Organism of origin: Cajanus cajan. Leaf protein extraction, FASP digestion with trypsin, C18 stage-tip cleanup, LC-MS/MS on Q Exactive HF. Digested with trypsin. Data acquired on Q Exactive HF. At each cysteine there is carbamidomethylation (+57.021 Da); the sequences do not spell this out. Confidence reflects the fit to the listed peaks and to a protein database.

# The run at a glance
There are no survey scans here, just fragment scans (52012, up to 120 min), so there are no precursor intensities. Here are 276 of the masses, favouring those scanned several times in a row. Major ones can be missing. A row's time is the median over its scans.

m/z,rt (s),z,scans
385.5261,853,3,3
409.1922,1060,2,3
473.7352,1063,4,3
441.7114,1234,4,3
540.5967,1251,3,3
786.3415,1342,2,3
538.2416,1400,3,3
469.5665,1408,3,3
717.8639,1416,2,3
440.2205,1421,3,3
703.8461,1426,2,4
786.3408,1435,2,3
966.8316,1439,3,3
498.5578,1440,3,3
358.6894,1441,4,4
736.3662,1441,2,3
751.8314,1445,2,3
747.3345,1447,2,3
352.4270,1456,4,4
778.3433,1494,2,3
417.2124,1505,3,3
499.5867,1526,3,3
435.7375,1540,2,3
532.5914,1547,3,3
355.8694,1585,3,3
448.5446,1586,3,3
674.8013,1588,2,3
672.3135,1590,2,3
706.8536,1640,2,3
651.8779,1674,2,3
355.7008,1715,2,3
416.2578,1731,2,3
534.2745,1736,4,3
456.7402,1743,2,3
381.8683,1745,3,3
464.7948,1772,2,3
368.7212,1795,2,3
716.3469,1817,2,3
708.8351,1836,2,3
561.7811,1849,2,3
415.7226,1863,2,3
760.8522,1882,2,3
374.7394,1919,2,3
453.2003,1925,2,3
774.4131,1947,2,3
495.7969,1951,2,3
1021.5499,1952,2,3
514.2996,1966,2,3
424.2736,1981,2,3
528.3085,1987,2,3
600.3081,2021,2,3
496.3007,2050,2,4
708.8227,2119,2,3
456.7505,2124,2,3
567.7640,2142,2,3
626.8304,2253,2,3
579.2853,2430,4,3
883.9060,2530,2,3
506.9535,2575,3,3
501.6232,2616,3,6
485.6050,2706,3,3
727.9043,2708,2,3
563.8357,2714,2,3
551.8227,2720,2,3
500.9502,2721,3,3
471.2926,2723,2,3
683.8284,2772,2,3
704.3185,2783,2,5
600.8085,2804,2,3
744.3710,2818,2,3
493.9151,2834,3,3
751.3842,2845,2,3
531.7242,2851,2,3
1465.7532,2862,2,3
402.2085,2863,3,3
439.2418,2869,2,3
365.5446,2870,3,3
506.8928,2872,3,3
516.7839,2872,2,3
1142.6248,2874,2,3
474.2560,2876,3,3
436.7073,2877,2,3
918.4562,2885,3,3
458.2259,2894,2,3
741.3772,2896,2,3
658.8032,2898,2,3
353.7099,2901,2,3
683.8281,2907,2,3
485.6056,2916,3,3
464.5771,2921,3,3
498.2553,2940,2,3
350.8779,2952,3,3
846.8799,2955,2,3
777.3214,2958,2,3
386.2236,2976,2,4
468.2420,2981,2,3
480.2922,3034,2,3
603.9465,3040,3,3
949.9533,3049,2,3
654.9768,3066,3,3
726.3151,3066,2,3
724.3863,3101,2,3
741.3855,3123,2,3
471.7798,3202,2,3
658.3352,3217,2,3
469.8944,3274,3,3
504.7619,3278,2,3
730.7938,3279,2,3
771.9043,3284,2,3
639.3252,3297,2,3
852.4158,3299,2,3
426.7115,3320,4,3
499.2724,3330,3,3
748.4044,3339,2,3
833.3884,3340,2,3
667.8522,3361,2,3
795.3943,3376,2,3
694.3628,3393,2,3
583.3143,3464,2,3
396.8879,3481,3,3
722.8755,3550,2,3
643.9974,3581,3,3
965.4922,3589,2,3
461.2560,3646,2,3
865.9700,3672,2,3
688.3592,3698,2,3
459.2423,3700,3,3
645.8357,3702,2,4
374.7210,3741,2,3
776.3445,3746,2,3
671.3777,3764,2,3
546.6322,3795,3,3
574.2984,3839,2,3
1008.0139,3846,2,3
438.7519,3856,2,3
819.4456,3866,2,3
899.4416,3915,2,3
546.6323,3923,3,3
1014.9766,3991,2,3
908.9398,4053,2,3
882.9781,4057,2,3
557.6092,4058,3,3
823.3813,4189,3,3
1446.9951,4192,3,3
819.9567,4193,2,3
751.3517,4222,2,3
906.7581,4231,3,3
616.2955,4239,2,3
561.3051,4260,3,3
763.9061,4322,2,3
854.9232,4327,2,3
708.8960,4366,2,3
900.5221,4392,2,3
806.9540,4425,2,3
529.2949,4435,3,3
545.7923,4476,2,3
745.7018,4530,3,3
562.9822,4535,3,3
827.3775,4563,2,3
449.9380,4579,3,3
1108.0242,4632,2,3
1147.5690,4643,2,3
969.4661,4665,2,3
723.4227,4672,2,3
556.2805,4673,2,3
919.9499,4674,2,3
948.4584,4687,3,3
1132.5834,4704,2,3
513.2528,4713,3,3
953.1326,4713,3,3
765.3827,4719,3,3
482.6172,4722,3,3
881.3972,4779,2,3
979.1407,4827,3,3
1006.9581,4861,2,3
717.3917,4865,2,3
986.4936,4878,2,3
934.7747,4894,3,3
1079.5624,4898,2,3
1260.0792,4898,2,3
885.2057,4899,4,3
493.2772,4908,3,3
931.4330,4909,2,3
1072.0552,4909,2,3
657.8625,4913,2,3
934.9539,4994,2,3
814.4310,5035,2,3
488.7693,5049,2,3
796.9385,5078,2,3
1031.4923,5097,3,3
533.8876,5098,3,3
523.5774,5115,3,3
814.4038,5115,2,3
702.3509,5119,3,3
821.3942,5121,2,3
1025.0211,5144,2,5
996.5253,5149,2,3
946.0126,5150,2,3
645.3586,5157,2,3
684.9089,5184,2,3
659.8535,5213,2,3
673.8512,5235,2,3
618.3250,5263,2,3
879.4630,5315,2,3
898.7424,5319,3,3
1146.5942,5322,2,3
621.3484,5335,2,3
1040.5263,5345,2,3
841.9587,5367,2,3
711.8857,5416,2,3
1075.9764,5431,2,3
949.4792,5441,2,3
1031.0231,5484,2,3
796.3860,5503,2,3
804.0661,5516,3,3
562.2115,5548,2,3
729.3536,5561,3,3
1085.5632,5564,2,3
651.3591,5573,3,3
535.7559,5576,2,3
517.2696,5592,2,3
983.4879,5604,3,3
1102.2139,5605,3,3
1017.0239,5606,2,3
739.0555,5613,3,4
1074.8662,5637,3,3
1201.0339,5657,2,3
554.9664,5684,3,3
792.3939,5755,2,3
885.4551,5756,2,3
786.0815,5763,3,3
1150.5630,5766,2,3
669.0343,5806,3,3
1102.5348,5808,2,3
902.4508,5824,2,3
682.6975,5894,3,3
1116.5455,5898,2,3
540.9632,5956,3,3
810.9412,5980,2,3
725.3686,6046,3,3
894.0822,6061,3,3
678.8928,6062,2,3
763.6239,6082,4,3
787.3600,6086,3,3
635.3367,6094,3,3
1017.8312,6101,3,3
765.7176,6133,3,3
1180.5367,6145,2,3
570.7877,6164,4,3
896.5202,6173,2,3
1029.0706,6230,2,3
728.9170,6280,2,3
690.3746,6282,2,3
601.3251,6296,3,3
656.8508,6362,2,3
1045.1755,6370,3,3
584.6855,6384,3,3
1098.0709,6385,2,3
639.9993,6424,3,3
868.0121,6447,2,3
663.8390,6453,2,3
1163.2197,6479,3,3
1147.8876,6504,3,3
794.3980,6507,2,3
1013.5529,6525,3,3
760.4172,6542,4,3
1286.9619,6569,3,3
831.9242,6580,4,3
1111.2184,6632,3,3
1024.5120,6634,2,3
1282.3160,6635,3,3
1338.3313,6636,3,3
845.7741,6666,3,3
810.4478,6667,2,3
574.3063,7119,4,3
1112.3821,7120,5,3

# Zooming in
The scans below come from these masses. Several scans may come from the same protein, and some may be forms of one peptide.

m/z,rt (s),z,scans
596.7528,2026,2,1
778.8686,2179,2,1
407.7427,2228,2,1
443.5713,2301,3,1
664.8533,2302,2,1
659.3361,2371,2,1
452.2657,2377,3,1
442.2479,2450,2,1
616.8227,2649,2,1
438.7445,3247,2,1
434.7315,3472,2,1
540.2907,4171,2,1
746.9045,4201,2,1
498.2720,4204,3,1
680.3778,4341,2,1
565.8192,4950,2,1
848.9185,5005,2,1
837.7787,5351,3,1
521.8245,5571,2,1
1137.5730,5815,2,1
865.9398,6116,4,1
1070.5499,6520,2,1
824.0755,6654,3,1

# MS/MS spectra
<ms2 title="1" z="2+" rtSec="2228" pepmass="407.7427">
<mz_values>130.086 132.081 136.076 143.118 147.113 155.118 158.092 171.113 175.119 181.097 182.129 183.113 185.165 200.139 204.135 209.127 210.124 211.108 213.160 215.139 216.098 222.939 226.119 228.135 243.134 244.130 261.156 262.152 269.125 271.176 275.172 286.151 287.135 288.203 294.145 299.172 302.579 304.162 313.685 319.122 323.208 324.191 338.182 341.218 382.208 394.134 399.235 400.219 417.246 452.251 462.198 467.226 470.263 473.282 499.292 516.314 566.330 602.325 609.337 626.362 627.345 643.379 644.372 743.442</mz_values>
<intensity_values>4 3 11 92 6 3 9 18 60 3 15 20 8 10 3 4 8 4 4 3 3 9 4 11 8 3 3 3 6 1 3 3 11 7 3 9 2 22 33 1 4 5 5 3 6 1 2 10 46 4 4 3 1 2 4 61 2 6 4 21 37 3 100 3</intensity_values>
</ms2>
Ranking: {"AVQVLER": "confident, 99%"}
Peak identities: 143.12 a_2+, 158.09 y_1-NH3+, 171.11 b_2+, 175.12 y_1+, 185.17 int. VL-CO, 200.14 int. VQ-CO, 213.16 int. VL, 215.14 int. LE-CO, 228.14 int. VQ, 243.13 int. LE, 271.18 a_3+, 286.15 y_2-H2O+, 287.14 y_2-NH3+, 299.17 b_3+, 304.16 y_2+, 313.69 y_5-H2O++, 341.22 int. QVL, 399.24 y_3-H2O+, 400.22 y_3-NH3+, 417.25 y_3+, 470.26 int. QVLE, 499.29 y_4-NH3+, 516.31 y_4+, 626.36 y_5-H2O+, 627.35 y_5-NH3+, 644.37 y_5+, 743.44 y_6+

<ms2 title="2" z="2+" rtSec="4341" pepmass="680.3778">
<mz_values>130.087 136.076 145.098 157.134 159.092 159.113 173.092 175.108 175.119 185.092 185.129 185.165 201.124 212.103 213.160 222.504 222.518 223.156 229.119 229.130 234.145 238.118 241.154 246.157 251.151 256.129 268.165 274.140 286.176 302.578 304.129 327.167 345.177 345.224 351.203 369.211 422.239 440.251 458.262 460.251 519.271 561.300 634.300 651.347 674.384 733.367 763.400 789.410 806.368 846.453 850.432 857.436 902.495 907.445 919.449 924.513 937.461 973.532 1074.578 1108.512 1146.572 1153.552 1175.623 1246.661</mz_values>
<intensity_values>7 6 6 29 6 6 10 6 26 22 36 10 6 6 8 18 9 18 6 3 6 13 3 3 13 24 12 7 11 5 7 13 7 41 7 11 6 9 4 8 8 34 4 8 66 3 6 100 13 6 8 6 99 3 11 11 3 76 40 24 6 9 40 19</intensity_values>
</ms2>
Ranking: {"IATTALDITDVAR": "confident, 99%"}
Peak identities: 145.10 int. AT-CO, 157.13 a_2+, 173.09 int. AT, 175.12 y_1+, 185.13 b_2+, 201.12 int. LD-CO, 229.12 int. LD, 229.13 y_2-NH3+, 246.16 y_2+, 256.13 int. ATT-H2O, 268.17 b_3-H2O+, 274.14 int. ATT, 286.18 b_3+, 345.18 int. ATTA, 345.22 y_3+, 369.21 b_4-H2O+, 440.25 b_5-H2O+, 458.26 b_5+, 460.25 y_4+, 561.30 y_5+, 674.38 y_6+, 789.41 y_7+, 902.50 y_8+, 973.53 y_9+, 1074.58 y_10+, 1175.62 y_11+, 1246.66 y_12+

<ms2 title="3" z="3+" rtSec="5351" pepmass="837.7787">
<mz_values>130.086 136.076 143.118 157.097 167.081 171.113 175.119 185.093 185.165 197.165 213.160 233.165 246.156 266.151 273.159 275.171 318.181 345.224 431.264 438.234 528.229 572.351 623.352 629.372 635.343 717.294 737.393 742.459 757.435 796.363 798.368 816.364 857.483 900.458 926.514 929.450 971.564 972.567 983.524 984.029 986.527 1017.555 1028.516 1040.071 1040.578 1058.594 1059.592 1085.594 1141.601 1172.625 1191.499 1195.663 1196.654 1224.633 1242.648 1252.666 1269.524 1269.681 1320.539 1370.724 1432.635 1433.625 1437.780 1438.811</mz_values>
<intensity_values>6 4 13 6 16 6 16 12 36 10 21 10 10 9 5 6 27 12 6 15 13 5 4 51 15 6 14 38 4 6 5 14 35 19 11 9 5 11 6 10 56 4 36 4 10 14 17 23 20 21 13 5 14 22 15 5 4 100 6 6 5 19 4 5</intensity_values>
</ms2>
Ranking: {"VIVSSHNYQLTPSVEDLGNLVAR": "confident, 99%"}
Peak identities: 136.08 imm Y, 143.12 int. LG-CO, 157.10 int. PS-CO, 167.08 int. PS-H2O, 171.11 int. LG, 175.12 y_1+, 185.09 int. PS, 185.17 a_2+, 213.16 b_2+, 246.16 y_2+, 345.22 y_3+, 528.23 int. PSVED, 572.35 y_5+, 623.35 b_6+, 629.37 y_6+, 635.34 y_12++, 737.39 b_7+, 742.46 y_7+, 857.48 y_8+, 900.46 b_8+, 986.53 y_9+, 1028.52 b_9+, 1085.59 y_10+, 1141.60 b_10+, 1172.63 y_11+, 1224.63 b_11-H2O+, 1242.65 b_11+, 1269.68 y_12+, 1370.72 y_13+

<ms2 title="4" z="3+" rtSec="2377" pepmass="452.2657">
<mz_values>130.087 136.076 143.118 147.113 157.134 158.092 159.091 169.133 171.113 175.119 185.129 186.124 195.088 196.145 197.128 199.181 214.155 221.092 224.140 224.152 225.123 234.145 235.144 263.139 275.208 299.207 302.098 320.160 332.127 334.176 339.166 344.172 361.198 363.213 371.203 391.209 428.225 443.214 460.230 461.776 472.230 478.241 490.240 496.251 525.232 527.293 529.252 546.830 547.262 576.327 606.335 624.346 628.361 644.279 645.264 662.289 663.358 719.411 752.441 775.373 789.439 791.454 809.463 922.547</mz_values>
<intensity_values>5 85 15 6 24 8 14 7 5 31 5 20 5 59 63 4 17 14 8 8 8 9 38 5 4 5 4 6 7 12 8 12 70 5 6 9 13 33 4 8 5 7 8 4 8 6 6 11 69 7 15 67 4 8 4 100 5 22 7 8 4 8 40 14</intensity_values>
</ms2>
Ranking: {"VYGLIGKPVGHSK": "confident, 98%"}
Peak identities: 130.09 y_1-NH3+, 136.08 imm Y, 147.11 y_1+, 234.15 y_2+, 235.14 a_2+, 263.14 b_2+, 299.21 int. IGK, 320.16 b_3+, 334.18 int. YGL, 371.20 y_3+, 391.21 int. PVGH, 428.23 y_4+, 461.78 y_9++, 478.24 int. PVGHS, 527.29 y_5+, 546.83 y_11++, 606.34 y_6-H2O+, 624.35 y_6+, 628.36 y_12++, 752.44 y_7+, 791.45 y_8-H2O+, 809.46 y_8+, 922.55 y_9+

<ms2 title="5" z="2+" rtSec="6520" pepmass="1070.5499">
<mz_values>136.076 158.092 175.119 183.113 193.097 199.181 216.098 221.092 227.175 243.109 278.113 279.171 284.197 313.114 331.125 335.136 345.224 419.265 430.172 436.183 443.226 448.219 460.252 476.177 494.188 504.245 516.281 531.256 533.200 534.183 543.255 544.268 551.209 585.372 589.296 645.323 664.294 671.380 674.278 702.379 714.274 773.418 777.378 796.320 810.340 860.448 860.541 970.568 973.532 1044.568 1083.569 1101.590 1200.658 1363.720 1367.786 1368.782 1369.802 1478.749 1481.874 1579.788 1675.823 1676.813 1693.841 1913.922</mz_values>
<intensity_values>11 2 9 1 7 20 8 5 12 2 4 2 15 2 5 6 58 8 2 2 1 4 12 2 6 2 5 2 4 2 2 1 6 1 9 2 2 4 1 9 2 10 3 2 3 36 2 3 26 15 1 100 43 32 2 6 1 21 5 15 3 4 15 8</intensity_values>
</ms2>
Ranking: {"LIGYNTDYVGAISAIEDGLR": "confident, 99%"}
Peak identities: 136.08 imm Y, 158.09 y_1-NH3+, 175.12 y_1+, 193.10 int. GY-CO, 199.18 a_2+, 216.10 int. NT, 221.09 int. GY, 227.18 b_2+, 278.11 int. YN, 284.20 b_3+, 313.11 int. NTD-H2O, 331.13 int. NTD, 335.14 int. GYN, 345.22 y_3+, 436.18 int. GYNT, 443.23 y_4-NH3+, 448.22 int. IGYN, 460.25 y_4+, 494.19 int. YNTD, 589.30 y_5+, 645.32 b_6-NH3+, 702.38 y_6+, 773.42 y_7+, 777.38 b_7+, 860.45 y_8+, 973.53 y_9+, 1044.57 y_10+, 1101.59 y_11+, 1200.66 y_12+, 1363.72 y_13+, 1478.75 y_14+, 1579.79 y_15+, 1675.82 y_16-H2O+, 1676.81 y_16-NH3+, 1693.84 y_16+, 1913.92 y_18+

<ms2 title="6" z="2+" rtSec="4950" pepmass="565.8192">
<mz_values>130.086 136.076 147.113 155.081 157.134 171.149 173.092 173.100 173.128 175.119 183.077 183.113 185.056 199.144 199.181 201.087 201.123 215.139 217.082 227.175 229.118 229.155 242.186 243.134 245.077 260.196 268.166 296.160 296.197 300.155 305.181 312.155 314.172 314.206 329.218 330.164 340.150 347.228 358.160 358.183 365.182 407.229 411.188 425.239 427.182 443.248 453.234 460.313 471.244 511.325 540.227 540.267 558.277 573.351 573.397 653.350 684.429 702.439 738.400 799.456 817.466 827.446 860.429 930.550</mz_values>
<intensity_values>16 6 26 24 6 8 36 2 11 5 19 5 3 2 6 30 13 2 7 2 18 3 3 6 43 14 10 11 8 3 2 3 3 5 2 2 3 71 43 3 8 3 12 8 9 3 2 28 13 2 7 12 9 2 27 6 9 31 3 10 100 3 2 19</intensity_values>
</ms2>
Ranking: {"EAIDELISLK": "confident, 99%"}
Peak identities: 130.09 y_1-NH3+, 147.11 y_1+, 173.09 a_2+, 173.13 int. IS-CO, 183.08 b_2-H2O+, 183.11 int. IS-H2O, 199.18 int. LI-CO, 201.09 b_2+, 201.12 int. IS, 215.14 int. EL-CO, 217.08 int. DE-CO, 227.18 int. LI, 229.12 int. ID, 242.19 y_2-H2O+, 243.13 int. EL, 245.08 int. DE, 260.20 y_2+, 296.16 b_3-H2O+, 296.20 int. LIS-H2O, 300.16 int. AID, 314.17 b_3+, 314.21 int. LIS, 329.22 y_3-H2O+, 340.15 int. IDE-H2O, 347.23 y_3+, 358.16 int. IDE, 411.19 b_4-H2O+, 443.25 int. ELIS, 460.31 y_4+, 471.24 int. IDEL, 540.23 b_5-H2O+, 573.40 y_5+, 684.43 y_6-H2O+, 702.44 y_6+, 799.46 y_7-H2O+, 817.47 y_7+, 930.55 y_8+

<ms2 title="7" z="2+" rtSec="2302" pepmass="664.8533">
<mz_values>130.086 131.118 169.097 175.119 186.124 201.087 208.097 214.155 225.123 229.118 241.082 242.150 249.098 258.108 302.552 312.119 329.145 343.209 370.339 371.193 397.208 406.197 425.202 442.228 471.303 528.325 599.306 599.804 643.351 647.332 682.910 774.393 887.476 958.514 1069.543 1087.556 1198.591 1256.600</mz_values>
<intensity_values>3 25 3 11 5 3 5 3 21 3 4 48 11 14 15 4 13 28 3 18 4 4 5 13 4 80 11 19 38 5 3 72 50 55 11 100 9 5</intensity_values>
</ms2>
Ranking: {"IQEALMDGKPAR": "confident, 99%"}
Peak identities: 169.10 int. PA, 175.12 y_1+, 186.12 int. GK, 201.09 int. EA, 214.16 a_2+, 225.12 b_2-NH3+, 242.15 b_2+, 258.11 int. QE, 329.15 int. QEA, 343.21 y_3+, 371.19 b_3+, 425.20 b_4-NH3+, 442.23 b_4+, 471.30 y_4+, 528.33 y_5+, 599.31 y_11-H2O++, 599.80 y_11-NH3++, 643.35 y_6+, 774.39 y_7+, 887.48 y_8+, 958.51 y_9+, 1069.54 y_10-H2O+, 1087.56 y_10+, 1198.59 y_11-NH3+

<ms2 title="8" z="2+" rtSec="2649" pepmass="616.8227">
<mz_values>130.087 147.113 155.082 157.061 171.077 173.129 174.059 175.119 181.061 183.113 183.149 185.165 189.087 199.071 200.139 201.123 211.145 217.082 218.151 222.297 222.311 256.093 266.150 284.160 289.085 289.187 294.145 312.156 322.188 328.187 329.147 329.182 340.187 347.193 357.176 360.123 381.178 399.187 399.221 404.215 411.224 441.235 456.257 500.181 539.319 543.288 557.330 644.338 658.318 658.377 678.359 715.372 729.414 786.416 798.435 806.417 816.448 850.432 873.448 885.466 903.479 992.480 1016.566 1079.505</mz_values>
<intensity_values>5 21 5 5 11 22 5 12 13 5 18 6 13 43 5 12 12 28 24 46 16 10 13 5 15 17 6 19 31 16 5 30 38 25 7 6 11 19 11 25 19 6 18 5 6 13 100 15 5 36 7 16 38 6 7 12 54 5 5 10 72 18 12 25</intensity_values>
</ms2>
Ranking: {"ESLSSATPIEAK": "confident, 99%"}
Peak identities: 130.09 y_1-NH3+, 147.11 y_1+, 183.15 int. PI-CO, 189.09 a_2+, 199.07 b_2-H2O+, 200.14 y_2-H2O+, 201.12 y_2-NH3+, 211.15 int. PI, 217.08 b_2+, 218.15 y_2+, 312.16 b_3-H2O+, 329.18 y_3-H2O+, 340.19 int. PIE, 347.19 y_3+, 357.18 int. SATP, 399.19 b_4-H2O+, 411.22 int. PIEA, 441.24 int. TPIE, 539.32 y_5-H2O+, 557.33 y_5+, 658.38 y_6+, 729.41 y_7+, 798.44 y_8-H2O+, 816.45 y_8+, 885.47 y_9-H2O+, 903.48 y_9+, 1016.57 y_10+

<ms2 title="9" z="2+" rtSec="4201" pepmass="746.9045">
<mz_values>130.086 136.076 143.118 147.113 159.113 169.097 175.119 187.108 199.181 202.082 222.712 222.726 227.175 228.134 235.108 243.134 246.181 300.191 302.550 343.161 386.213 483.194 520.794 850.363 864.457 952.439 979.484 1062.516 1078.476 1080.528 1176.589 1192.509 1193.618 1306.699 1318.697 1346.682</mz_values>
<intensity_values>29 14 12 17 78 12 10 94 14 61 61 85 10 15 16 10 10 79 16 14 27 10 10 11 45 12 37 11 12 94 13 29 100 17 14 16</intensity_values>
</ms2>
Ranking: {"SVILTDFERDAVK": "confident, 99%"}
Peak identities: 130.09 y_1-NH3+, 147.11 y_1+, 159.11 a_2+, 169.10 b_2-H2O+, 187.11 b_2+, 199.18 int. IL-CO, 227.18 int. IL, 246.18 y_2+, 300.19 b_3+, 864.46 y_7+, 979.48 y_8+, 1062.52 y_9-H2O+, 1080.53 y_9+, 1176.59 b_10+, 1193.62 y_10+, 1306.70 y_11+

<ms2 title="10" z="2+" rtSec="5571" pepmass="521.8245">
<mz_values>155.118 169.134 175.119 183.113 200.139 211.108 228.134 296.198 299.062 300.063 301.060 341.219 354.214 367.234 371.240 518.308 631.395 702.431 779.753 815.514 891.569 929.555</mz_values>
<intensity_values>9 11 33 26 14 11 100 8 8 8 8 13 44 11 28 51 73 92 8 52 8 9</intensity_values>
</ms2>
Ranking: {"LNLALFPVR": "confident, 99%"}
Peak identities: 175.12 y_1+, 200.14 a_2+, 211.11 b_2-NH3+, 228.13 b_2+, 341.22 b_3+, 354.21 y_3-NH3+, 371.24 y_3+, 518.31 y_4+, 631.40 y_5+, 702.43 y_6+, 815.51 y_7+, 929.56 y_8+

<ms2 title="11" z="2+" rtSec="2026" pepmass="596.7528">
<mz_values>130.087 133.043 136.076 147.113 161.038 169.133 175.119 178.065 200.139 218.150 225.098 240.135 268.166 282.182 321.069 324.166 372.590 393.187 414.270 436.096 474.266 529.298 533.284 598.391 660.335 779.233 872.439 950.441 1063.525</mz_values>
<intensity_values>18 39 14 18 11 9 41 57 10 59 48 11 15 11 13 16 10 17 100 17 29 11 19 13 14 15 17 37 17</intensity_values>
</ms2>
Ranking: {"CCDEVDPVAK": "confident, 99%"}
Peak identities: 130.09 y_1-NH3+, 133.04 a_1+, 147.11 y_1+, 200.14 y_2-H2O+, 218.15 y_2+, 268.17 int. PVA, 321.07 b_2+, 414.27 y_4+, 436.10 b_3+, 529.30 y_5+, 779.23 b_6+, 872.44 y_8+

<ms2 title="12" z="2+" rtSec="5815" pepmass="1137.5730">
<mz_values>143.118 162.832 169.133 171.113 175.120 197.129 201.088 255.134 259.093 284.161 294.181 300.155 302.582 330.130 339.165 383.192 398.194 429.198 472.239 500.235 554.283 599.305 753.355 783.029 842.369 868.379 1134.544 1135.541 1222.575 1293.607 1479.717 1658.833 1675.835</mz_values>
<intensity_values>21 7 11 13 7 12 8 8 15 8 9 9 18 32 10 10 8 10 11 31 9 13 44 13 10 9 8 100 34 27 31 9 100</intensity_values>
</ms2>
Ranking: {"GLEEAVPVSVASPGLDGSWEFK": "confident, 99%"}
Peak identities: 143.12 a_2+, 169.13 int. VP-CO, 171.11 b_2+, 197.13 int. VP, 201.09 int. EA, 259.09 int. EE, 284.16 int. PVS, 294.18 y_2+, 300.16 b_3+, 330.13 int. EEA, 383.19 int. PGLD, 429.20 b_4+, 472.24 a_5+, 500.24 b_5+, 599.31 b_6+, 753.36 y_6+, 868.38 y_7+, 1135.54 y_10+, 1222.58 y_11+, 1293.61 y_12+, 1479.72 y_14+, 1675.84 y_16+

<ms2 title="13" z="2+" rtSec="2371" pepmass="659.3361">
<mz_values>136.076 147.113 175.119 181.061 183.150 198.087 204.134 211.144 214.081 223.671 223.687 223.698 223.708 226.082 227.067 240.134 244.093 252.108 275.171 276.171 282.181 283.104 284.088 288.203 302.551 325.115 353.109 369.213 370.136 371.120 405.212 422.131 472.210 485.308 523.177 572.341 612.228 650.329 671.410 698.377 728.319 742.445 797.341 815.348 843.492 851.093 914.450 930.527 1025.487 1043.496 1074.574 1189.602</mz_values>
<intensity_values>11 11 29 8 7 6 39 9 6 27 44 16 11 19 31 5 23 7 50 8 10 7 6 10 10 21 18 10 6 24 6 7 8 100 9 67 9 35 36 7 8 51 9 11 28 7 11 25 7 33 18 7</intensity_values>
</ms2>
Ranking: {"QN(deam)GSSTAVSPLAGK": "confident, 99%"}
Peak identities: 147.11 y_1+, 183.15 int. PL-CO, 204.13 y_2+, 211.14 int. PL, 226.08 b_2-H2O+, 227.07 b_2-NH3+, 244.09 b_2+, 275.17 y_3+, 282.18 int. PLA, 283.10 b_3-H2O+, 284.09 b_3-NH3+, 369.21 int. SPLA, 370.14 b_4-H2O+, 371.12 b_4-NH3+, 485.31 y_5+, 572.34 y_6+, 650.33 parent-H2O++, 671.41 y_7+, 728.32 b_8-H2O+, 742.45 y_8+, 815.35 b_9-H2O+, 843.49 y_9+, 930.53 y_10+, 1025.49 b_11-H2O+, 1043.50 b_11+, 1074.57 y_12+, 1189.60 y_13+

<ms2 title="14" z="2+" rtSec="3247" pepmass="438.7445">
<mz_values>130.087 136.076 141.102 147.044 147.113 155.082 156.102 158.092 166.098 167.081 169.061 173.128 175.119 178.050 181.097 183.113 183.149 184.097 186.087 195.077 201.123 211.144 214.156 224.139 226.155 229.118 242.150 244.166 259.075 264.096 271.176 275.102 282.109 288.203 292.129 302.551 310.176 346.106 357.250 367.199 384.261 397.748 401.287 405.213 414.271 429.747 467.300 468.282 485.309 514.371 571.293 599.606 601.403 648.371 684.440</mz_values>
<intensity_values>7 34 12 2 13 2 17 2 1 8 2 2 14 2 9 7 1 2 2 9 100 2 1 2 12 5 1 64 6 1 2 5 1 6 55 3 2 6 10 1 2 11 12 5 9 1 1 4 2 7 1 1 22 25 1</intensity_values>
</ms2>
Ranking: {"DIYQIPK": "confident, 98%"}
Peak identities: 130.09 y_1-NH3+, 136.08 imm Y, 147.11 y_1+, 183.15 int. IP-CO, 201.12 a_2+, 211.14 int. IP, 214.16 int. QI-CO, 226.16 y_2-H2O+, 229.12 b_2+, 242.15 int. QI, 244.17 y_2+, 292.13 int. YQ, 357.25 y_3+, 405.21 int. IYQ, 467.30 y_4-H2O+, 468.28 y_4-NH3+, 485.31 y_4+, 648.37 y_5+

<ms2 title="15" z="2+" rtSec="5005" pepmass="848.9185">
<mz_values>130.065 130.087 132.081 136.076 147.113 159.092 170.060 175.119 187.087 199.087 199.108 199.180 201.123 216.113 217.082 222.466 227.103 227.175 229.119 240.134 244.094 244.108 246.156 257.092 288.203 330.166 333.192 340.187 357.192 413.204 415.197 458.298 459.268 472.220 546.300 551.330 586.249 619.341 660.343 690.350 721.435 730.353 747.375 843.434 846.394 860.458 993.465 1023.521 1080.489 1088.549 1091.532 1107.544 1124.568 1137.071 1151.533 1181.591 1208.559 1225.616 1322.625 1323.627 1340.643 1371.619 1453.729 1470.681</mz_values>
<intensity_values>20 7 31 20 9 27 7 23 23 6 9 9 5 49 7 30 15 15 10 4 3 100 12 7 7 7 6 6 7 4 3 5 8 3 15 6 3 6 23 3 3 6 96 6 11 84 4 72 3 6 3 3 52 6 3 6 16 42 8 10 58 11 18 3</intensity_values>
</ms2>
Ranking: {"GWLDTTYLSNSGNLR": "confident, 99%"}
Peak identities: 136.08 imm Y, 159.09 imm W, 175.12 y_1+, 201.12 int. LS, 216.11 a_2+, 217.08 int. DT, 229.12 int. LD, 244.11 b_2+, 288.20 y_2+, 330.17 int. LDT, 357.19 b_3+, 415.20 int. WLD, 459.27 y_4+, 472.22 b_4+, 546.30 y_5+, 660.34 y_6+, 730.35 y_7-NH3+, 747.38 y_7+, 843.43 y_8-NH3+, 860.46 y_8+, 1023.52 y_9+, 1107.54 y_10-NH3+, 1124.57 y_10+, 1151.53 b_10+, 1225.62 y_11+, 1322.63 y_12-H2O+, 1323.63 y_12-NH3+, 1340.64 y_12+, 1453.73 y_13+

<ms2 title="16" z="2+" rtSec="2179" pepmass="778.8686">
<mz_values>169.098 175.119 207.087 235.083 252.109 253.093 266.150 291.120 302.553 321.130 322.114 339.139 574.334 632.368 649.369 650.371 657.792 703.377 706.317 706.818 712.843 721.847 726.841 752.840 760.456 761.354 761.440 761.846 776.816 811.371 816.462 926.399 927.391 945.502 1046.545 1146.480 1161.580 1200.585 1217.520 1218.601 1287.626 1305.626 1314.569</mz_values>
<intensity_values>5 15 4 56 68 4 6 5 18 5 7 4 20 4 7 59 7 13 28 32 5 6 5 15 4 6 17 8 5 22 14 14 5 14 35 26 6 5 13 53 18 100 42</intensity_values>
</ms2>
Ranking: {"NHSGDTEIESAQLR": "confident, 99%"}
Peak identities: 175.12 y_1+, 235.08 b_2-NH3+, 252.11 b_2+, 321.13 b_3-H2O+, 322.11 b_3-NH3+, 339.14 b_3+, 574.33 y_5+, 703.38 y_6+, 712.84 y_13-H2O++, 721.85 y_13++, 816.46 y_7+, 945.50 y_8+, 1046.55 y_9+, 1161.58 y_10+, 1200.59 y_11-H2O+, 1218.60 y_11+, 1287.63 y_12-H2O+, 1305.63 y_12+

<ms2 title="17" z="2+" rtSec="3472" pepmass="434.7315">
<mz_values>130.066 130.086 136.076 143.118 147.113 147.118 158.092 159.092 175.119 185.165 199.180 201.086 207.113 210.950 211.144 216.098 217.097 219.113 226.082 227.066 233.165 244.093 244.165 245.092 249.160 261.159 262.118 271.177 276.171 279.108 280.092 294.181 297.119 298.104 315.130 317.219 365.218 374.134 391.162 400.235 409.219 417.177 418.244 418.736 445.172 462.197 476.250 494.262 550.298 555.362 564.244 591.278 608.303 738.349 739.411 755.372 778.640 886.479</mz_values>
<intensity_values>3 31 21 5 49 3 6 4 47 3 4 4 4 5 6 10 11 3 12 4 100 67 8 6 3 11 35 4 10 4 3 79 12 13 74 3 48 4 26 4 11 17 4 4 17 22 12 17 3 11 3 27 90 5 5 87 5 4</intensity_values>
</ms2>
Ranking: {"LFNEAFK": "confident, 98%"}
Peak identities: 130.09 y_1-NH3+, 147.11 y_1+, 201.09 int. EA, 216.10 int. NE-CO, 219.11 int. AF, 226.08 int. NE-H2O, 233.17 a_2+, 244.09 int. NE, 261.16 b_2+, 262.12 int. FN, 276.17 y_2-H2O+, 294.18 y_2+, 297.12 int. NEA-H2O, 315.13 int. NEA, 365.22 y_3+, 391.16 int. FNE, 462.20 int. FNEA, 476.25 y_4-H2O+, 494.26 y_4+, 591.28 y_5-NH3+, 608.30 y_5+, 738.35 y_6-NH3+, 755.37 y_6+

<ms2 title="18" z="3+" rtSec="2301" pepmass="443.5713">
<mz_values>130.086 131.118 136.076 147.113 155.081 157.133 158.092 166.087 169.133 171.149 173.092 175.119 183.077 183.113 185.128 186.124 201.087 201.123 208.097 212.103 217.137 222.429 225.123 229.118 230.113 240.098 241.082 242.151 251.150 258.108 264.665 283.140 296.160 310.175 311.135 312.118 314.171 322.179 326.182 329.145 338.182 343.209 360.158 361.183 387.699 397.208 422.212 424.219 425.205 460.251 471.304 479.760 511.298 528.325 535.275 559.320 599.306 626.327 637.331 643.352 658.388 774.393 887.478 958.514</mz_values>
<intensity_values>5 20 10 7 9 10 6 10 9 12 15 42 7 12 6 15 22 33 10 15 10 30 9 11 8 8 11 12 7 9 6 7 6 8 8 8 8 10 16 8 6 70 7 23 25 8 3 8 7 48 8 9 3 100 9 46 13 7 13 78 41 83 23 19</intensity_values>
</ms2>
The same neutral mass as scan 7, at another charge and at about the same time. Recurring here: scan 7's y_1+, y_3+, y_4+, y_5+, y_6+, y_7+, y_8+ and y_9+.
Ranking: {"IQEALMDGKPAR": "confident, 99%"}
Peak identities: 157.13 int. AL-CO, 158.09 y_1-NH3+, 173.09 int. EA-CO, 175.12 y_1+, 183.08 int. EA-H2O, 185.13 int. AL, 186.12 int. GK, 201.09 int. EA, 225.12 b_2-NH3+, 230.11 int. QE-CO, 240.10 int. QE-H2O, 242.15 b_2+, 258.11 int. QE, 264.67 y_5++, 296.16 int. EAL-H2O, 311.14 int. QEA-H2O, 314.17 int. EAL, 322.18 y_6++, 326.18 y_3-NH3+, 329.15 int. QEA, 343.21 y_3+, 360.16 int. LMD, 387.70 y_7++, 424.22 b_4-H2O+, 425.21 b_4-NH3+, 471.30 y_4+, 479.76 y_9++, 511.30 y_5-NH3+, 528.33 y_5+, 535.28 y_10-H2O++, 599.31 y_11-H2O++, 626.33 y_6-NH3+, 643.35 y_6+, 774.39 y_7+, 887.48 y_8+, 958.51 y_9+
Probable second peptide in the scan: EVVVVGER, charge 2, m/z 443.75; its peaks: 229.12 b_2+, 361.18 y_3+, 460.25 y_4+, 559.32 y_5+, 658.39 y_6+

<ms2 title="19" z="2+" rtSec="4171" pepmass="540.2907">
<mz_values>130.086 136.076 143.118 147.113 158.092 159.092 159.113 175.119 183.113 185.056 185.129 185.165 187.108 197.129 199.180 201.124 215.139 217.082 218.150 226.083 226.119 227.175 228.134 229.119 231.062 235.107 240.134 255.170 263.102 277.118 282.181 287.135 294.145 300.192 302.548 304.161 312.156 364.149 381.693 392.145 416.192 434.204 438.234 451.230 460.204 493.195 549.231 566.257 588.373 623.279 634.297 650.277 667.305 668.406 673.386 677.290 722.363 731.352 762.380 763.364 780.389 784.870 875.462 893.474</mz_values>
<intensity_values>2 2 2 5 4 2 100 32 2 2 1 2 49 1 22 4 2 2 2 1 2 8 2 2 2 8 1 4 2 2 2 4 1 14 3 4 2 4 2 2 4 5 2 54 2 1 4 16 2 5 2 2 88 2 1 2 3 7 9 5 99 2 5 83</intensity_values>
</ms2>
Relative to scan 9, this peptide measures about 413.23 Da lighter. Recurring here: that scan's b_2+ and b_3+. Shifted by that mass: that scan's y_7+ to 451.23 (y_3+ here), y_8+ to 566.26 (y_4+ here), y_9+ to 667.31 (y_5+ here), y_10+ to 780.39 (y_6+ here), y_11+ to 893.47 (y_7+ here).
Ranking: {"SVILTDFER": "confident, 99%"}
Peak identities: 158.09 y_1-NH3+, 159.11 a_2+, 175.12 y_1+, 187.11 b_2+, 197.13 int. LT-H2O, 199.18 int. IL-CO, 215.14 int. LT, 217.08 int. TD, 227.18 int. IL, 235.11 int. DF-CO, 263.10 int. DF, 277.12 int. FE, 282.18 b_3-H2O+, 287.14 y_2-NH3+, 300.19 b_3+, 304.16 y_2+, 364.15 int. TDF, 381.69 y_6-H2O++, 392.15 int. DFE, 434.20 y_3-NH3+, 438.23 y_7-H2O++, 451.23 y_3+, 493.20 int. TDFE, 549.23 y_4-NH3+, 566.26 y_4+, 650.28 y_5-NH3+, 667.31 y_5+, 762.38 y_6-H2O+, 763.36 y_6-NH3+, 780.39 y_6+, 875.46 y_7-H2O+, 893.47 y_7+

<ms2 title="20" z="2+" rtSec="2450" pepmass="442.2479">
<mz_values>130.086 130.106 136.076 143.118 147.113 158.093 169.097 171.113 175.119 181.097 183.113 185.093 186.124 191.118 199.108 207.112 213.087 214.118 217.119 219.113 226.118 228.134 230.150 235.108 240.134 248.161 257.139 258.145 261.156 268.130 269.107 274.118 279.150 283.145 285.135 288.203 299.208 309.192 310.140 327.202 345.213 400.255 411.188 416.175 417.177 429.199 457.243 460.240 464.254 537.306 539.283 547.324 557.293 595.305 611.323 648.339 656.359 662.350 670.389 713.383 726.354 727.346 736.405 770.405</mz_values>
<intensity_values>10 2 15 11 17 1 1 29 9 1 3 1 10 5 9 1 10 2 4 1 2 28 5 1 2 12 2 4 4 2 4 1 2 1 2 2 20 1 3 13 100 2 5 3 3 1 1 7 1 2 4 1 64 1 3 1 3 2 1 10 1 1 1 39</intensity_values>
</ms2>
Ranking: {"LGGVPDPTK": "confident, 99%"}
Peak identities: 130.09 y_1-NH3+, 143.12 a_2+, 147.11 y_1+, 171.11 b_2+, 181.10 int. PT-H2O, 185.09 int. PD-CO, 199.11 int. PT, 213.09 int. PD, 214.12 int. GGV, 228.13 b_3+, 230.15 y_2-H2O+, 248.16 y_2+, 279.15 y_5++, 299.21 a_4+, 309.19 b_4-H2O+, 310.14 int. PDP, 327.20 b_4+, 345.21 y_3+, 411.19 int. PDPT, 460.24 y_4+, 539.28 b_6+, 557.29 y_5+, 656.36 y_6+, 713.38 y_7+, 770.41 y_8+

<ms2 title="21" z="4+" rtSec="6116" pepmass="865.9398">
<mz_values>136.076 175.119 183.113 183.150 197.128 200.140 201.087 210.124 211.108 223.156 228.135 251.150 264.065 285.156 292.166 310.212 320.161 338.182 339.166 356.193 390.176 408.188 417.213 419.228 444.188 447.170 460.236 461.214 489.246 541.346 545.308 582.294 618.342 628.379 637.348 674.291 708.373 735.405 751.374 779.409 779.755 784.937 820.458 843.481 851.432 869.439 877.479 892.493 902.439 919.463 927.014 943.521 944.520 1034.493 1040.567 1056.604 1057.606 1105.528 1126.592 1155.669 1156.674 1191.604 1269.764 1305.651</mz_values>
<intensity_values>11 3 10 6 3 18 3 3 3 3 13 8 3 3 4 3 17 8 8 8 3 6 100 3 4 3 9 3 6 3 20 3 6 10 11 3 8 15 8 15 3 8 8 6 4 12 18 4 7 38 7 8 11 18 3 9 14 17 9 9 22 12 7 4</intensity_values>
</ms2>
Ranking: {"HLCLLTMKPVIYVANVAESDVADPANNNYVK as its M+2 isotope": "fairly confident, 90%"}
Peak identities: 136.08 imm Y, 223.16 a_2+, 251.15 b_2+, 285.16 int. VAN, 310.21 int. PVI, 356.19 int. ANVA, 460.24 y_8++, 618.34 b_16+++, 637.35 b_5+, 674.29 int. PANNNY, 735.41 b_12++, 751.37 y_6+, 784.94 b_13++, 820.46 b_14++, 851.43 b_7-H2O+, 869.44 b_7+, 877.48 b_15++, 902.44 y_8-NH3+, 919.46 y_8+, 927.01 b_16++, 1034.49 y_9+, 1105.53 y_10+

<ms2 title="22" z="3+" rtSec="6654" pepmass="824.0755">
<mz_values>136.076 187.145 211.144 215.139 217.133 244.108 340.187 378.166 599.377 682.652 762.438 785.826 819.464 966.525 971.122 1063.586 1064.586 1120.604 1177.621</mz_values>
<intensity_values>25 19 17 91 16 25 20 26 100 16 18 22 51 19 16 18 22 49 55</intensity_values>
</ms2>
Ranking: {"VYDVTMDDAAIVGGPFGYPLELK": "fairly confident, 90%"}
Peak identities: 136.08 imm Y, 211.14 int. PL, 340.19 int. PLE, 378.17 b_3+, 599.38 y_5+, 762.44 y_6+, 819.46 y_7+, 966.53 y_8+, 1063.59 y_9+, 1064.59 y_9+ iso1, 1120.60 y_10+, 1177.62 y_11+

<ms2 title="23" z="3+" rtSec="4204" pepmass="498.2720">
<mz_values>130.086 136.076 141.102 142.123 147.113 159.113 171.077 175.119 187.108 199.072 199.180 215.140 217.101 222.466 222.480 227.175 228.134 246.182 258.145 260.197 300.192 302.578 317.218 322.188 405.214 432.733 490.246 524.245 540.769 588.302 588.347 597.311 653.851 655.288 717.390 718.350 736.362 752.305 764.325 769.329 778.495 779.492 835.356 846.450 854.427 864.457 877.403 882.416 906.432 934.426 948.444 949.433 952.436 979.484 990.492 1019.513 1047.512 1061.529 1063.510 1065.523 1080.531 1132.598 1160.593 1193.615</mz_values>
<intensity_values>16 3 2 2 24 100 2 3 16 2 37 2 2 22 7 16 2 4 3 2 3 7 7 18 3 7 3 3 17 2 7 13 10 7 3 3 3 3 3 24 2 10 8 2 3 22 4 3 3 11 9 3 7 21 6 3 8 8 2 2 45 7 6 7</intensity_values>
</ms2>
Same neutral mass as scan 9, in a different charge state and at about the same time. Shared peaks include scan 9's b_2+, b_3+, y_1+, y_2+, y_7+, y_8+, y_9+ and y_10+.
Ranking: {"SVILTDFERDAVK": "confident, 99%"}
Peak identities: 130.09 y_1-NH3+, 147.11 y_1+, 159.11 y_3++, 187.11 b_2+, 199.18 int. IL-CO, 215.14 int. LT, 227.18 int. IL, 246.18 y_2+, 300.19 b_3+, 317.22 y_3+, 432.73 y_7++, 490.25 y_8++, 540.77 y_9++, 588.30 y_10-H2O++, 588.35 y_5+, 597.31 y_10++, 653.85 y_11++, 717.39 y_6+, 846.45 y_7-H2O+, 864.46 y_7+, 979.48 y_8+, 1063.51 y_9-NH3+, 1080.53 y_9+, 1193.62 y_10+

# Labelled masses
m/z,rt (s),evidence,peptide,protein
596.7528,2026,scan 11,CCDEVDPVAK,Uncharacterized protein (A0A151T1X0)
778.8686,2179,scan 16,NHSGDTEIESAQLR,transaldolase (A0A151SKQ4)
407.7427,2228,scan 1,AVQVLER,Plastid lipid-associated protein/fibrillin conserved domain-containing protein (A0A151RX13)
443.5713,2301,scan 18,IQEALMDGKPAR,GTP-dependent nucleic acid-binding protein engD (A0A151QZN3)
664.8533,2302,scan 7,IQEALMDGKPAR,GTP-dependent nucleic acid-binding protein engD (A0A151QZN3)
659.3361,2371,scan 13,QN(deam)GSSTAVSPLAGK,Uncharacterized protein (A0A151T1X0)
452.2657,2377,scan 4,VYGLIGKPVGHSK,Uncharacterized protein (A0A151T1X0)
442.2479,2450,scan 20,LGGVPDPTK,Plastid lipid-associated protein/fibrillin conserved domain-containing protein (A0A151RX13)
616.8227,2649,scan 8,ESLSSATPIEAK,Uncharacterized protein yqjG (A0A151U4C6)
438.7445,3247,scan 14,DIYQIPK,Uncharacterized protein yqjG (A0A151U4C6)
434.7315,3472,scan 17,LFNEAFK,Uncharacterized protein (A0A151T1X0)
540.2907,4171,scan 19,SVILTDFER,GTP-dependent nucleic acid-binding protein engD (A0A151QZN3)
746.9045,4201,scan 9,SVILTDFERDAVK,GTP-dependent nucleic acid-binding protein engD (A0A151QZN3)
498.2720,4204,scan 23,SVILTDFERDAVK,GTP-dependent nucleic acid-binding protein engD (A0A151QZN3)
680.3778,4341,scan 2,IATTALDITDVAR,Uncharacterized protein (A0A151T1X0)
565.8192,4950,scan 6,EAIDELISLK,Plastid lipid-associated protein/fibrillin conserved domain-containing protein (A0A151RX13)
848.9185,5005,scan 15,GWLDTTYLSNSGNLR,Plastid lipid-associated protein/fibrillin conserved domain-containing protein (A0A151RX13)
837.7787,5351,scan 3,VIVSSHNYQLTPSVEDLGNLVAR,Uncharacterized protein (A0A151T1X0)
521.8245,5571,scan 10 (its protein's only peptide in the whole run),LNLALFPVR,N-acetyltransferase NAT13 (A0A151RZY9) (rests on one peptide)
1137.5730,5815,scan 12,GLEEAVPVSVASPGLDGSWEFK,Uncharacterized protein yqjG (A0A151U4C6)
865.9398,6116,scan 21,HLCLLTMKPVIYVANVAESDVADPANNNYVK as its M+2 isotope,GTP-dependent nucleic acid-binding protein engD (A0A151QZN3)
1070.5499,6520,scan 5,LIGYNTDYVGAISAIEDGLR,Uncharacterized protein (A0A151T1X0)
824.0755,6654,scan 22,VYDVTMDDAAIVGGPFGYPLELK,Plastid lipid-associated protein/fibrillin conserved domain-containing protein (A0A151RX13)

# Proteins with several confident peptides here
- Scans 1, 6, 15, 20 and 22: 5 peptides of Plastid lipid-associated protein/fibrillin conserved domain-containing protein (KK1_031321, A0A151RX13). These scans cover residues 70-85, 230-244, 278-287 and 359-381 of its 415 residues.
- Scans 2, 3, 4, 5, 11, 13 and 17: 7 peptides of Uncharacterized protein (KK1_023451, A0A151T1X0). These scans cover residues 130-152, 163-175, 246-258, 262-268, 312-321, 338-357 and 360-373 of its 556 residues.
- Scans 7, 9, 18, 19, 21 and 23: 4 peptides of GTP-dependent nucleic acid-binding protein engD (KK1_043237, A0A151QZN3). These scans cover residues 172-227 of its 367 residues.
- Scans 8, 12 and 14: 3 peptides of Uncharacterized protein yqjG (KK1_006799, A0A151U4C6). These scans cover residues 100-121, 308-314 and 360-371 of its 372 residues.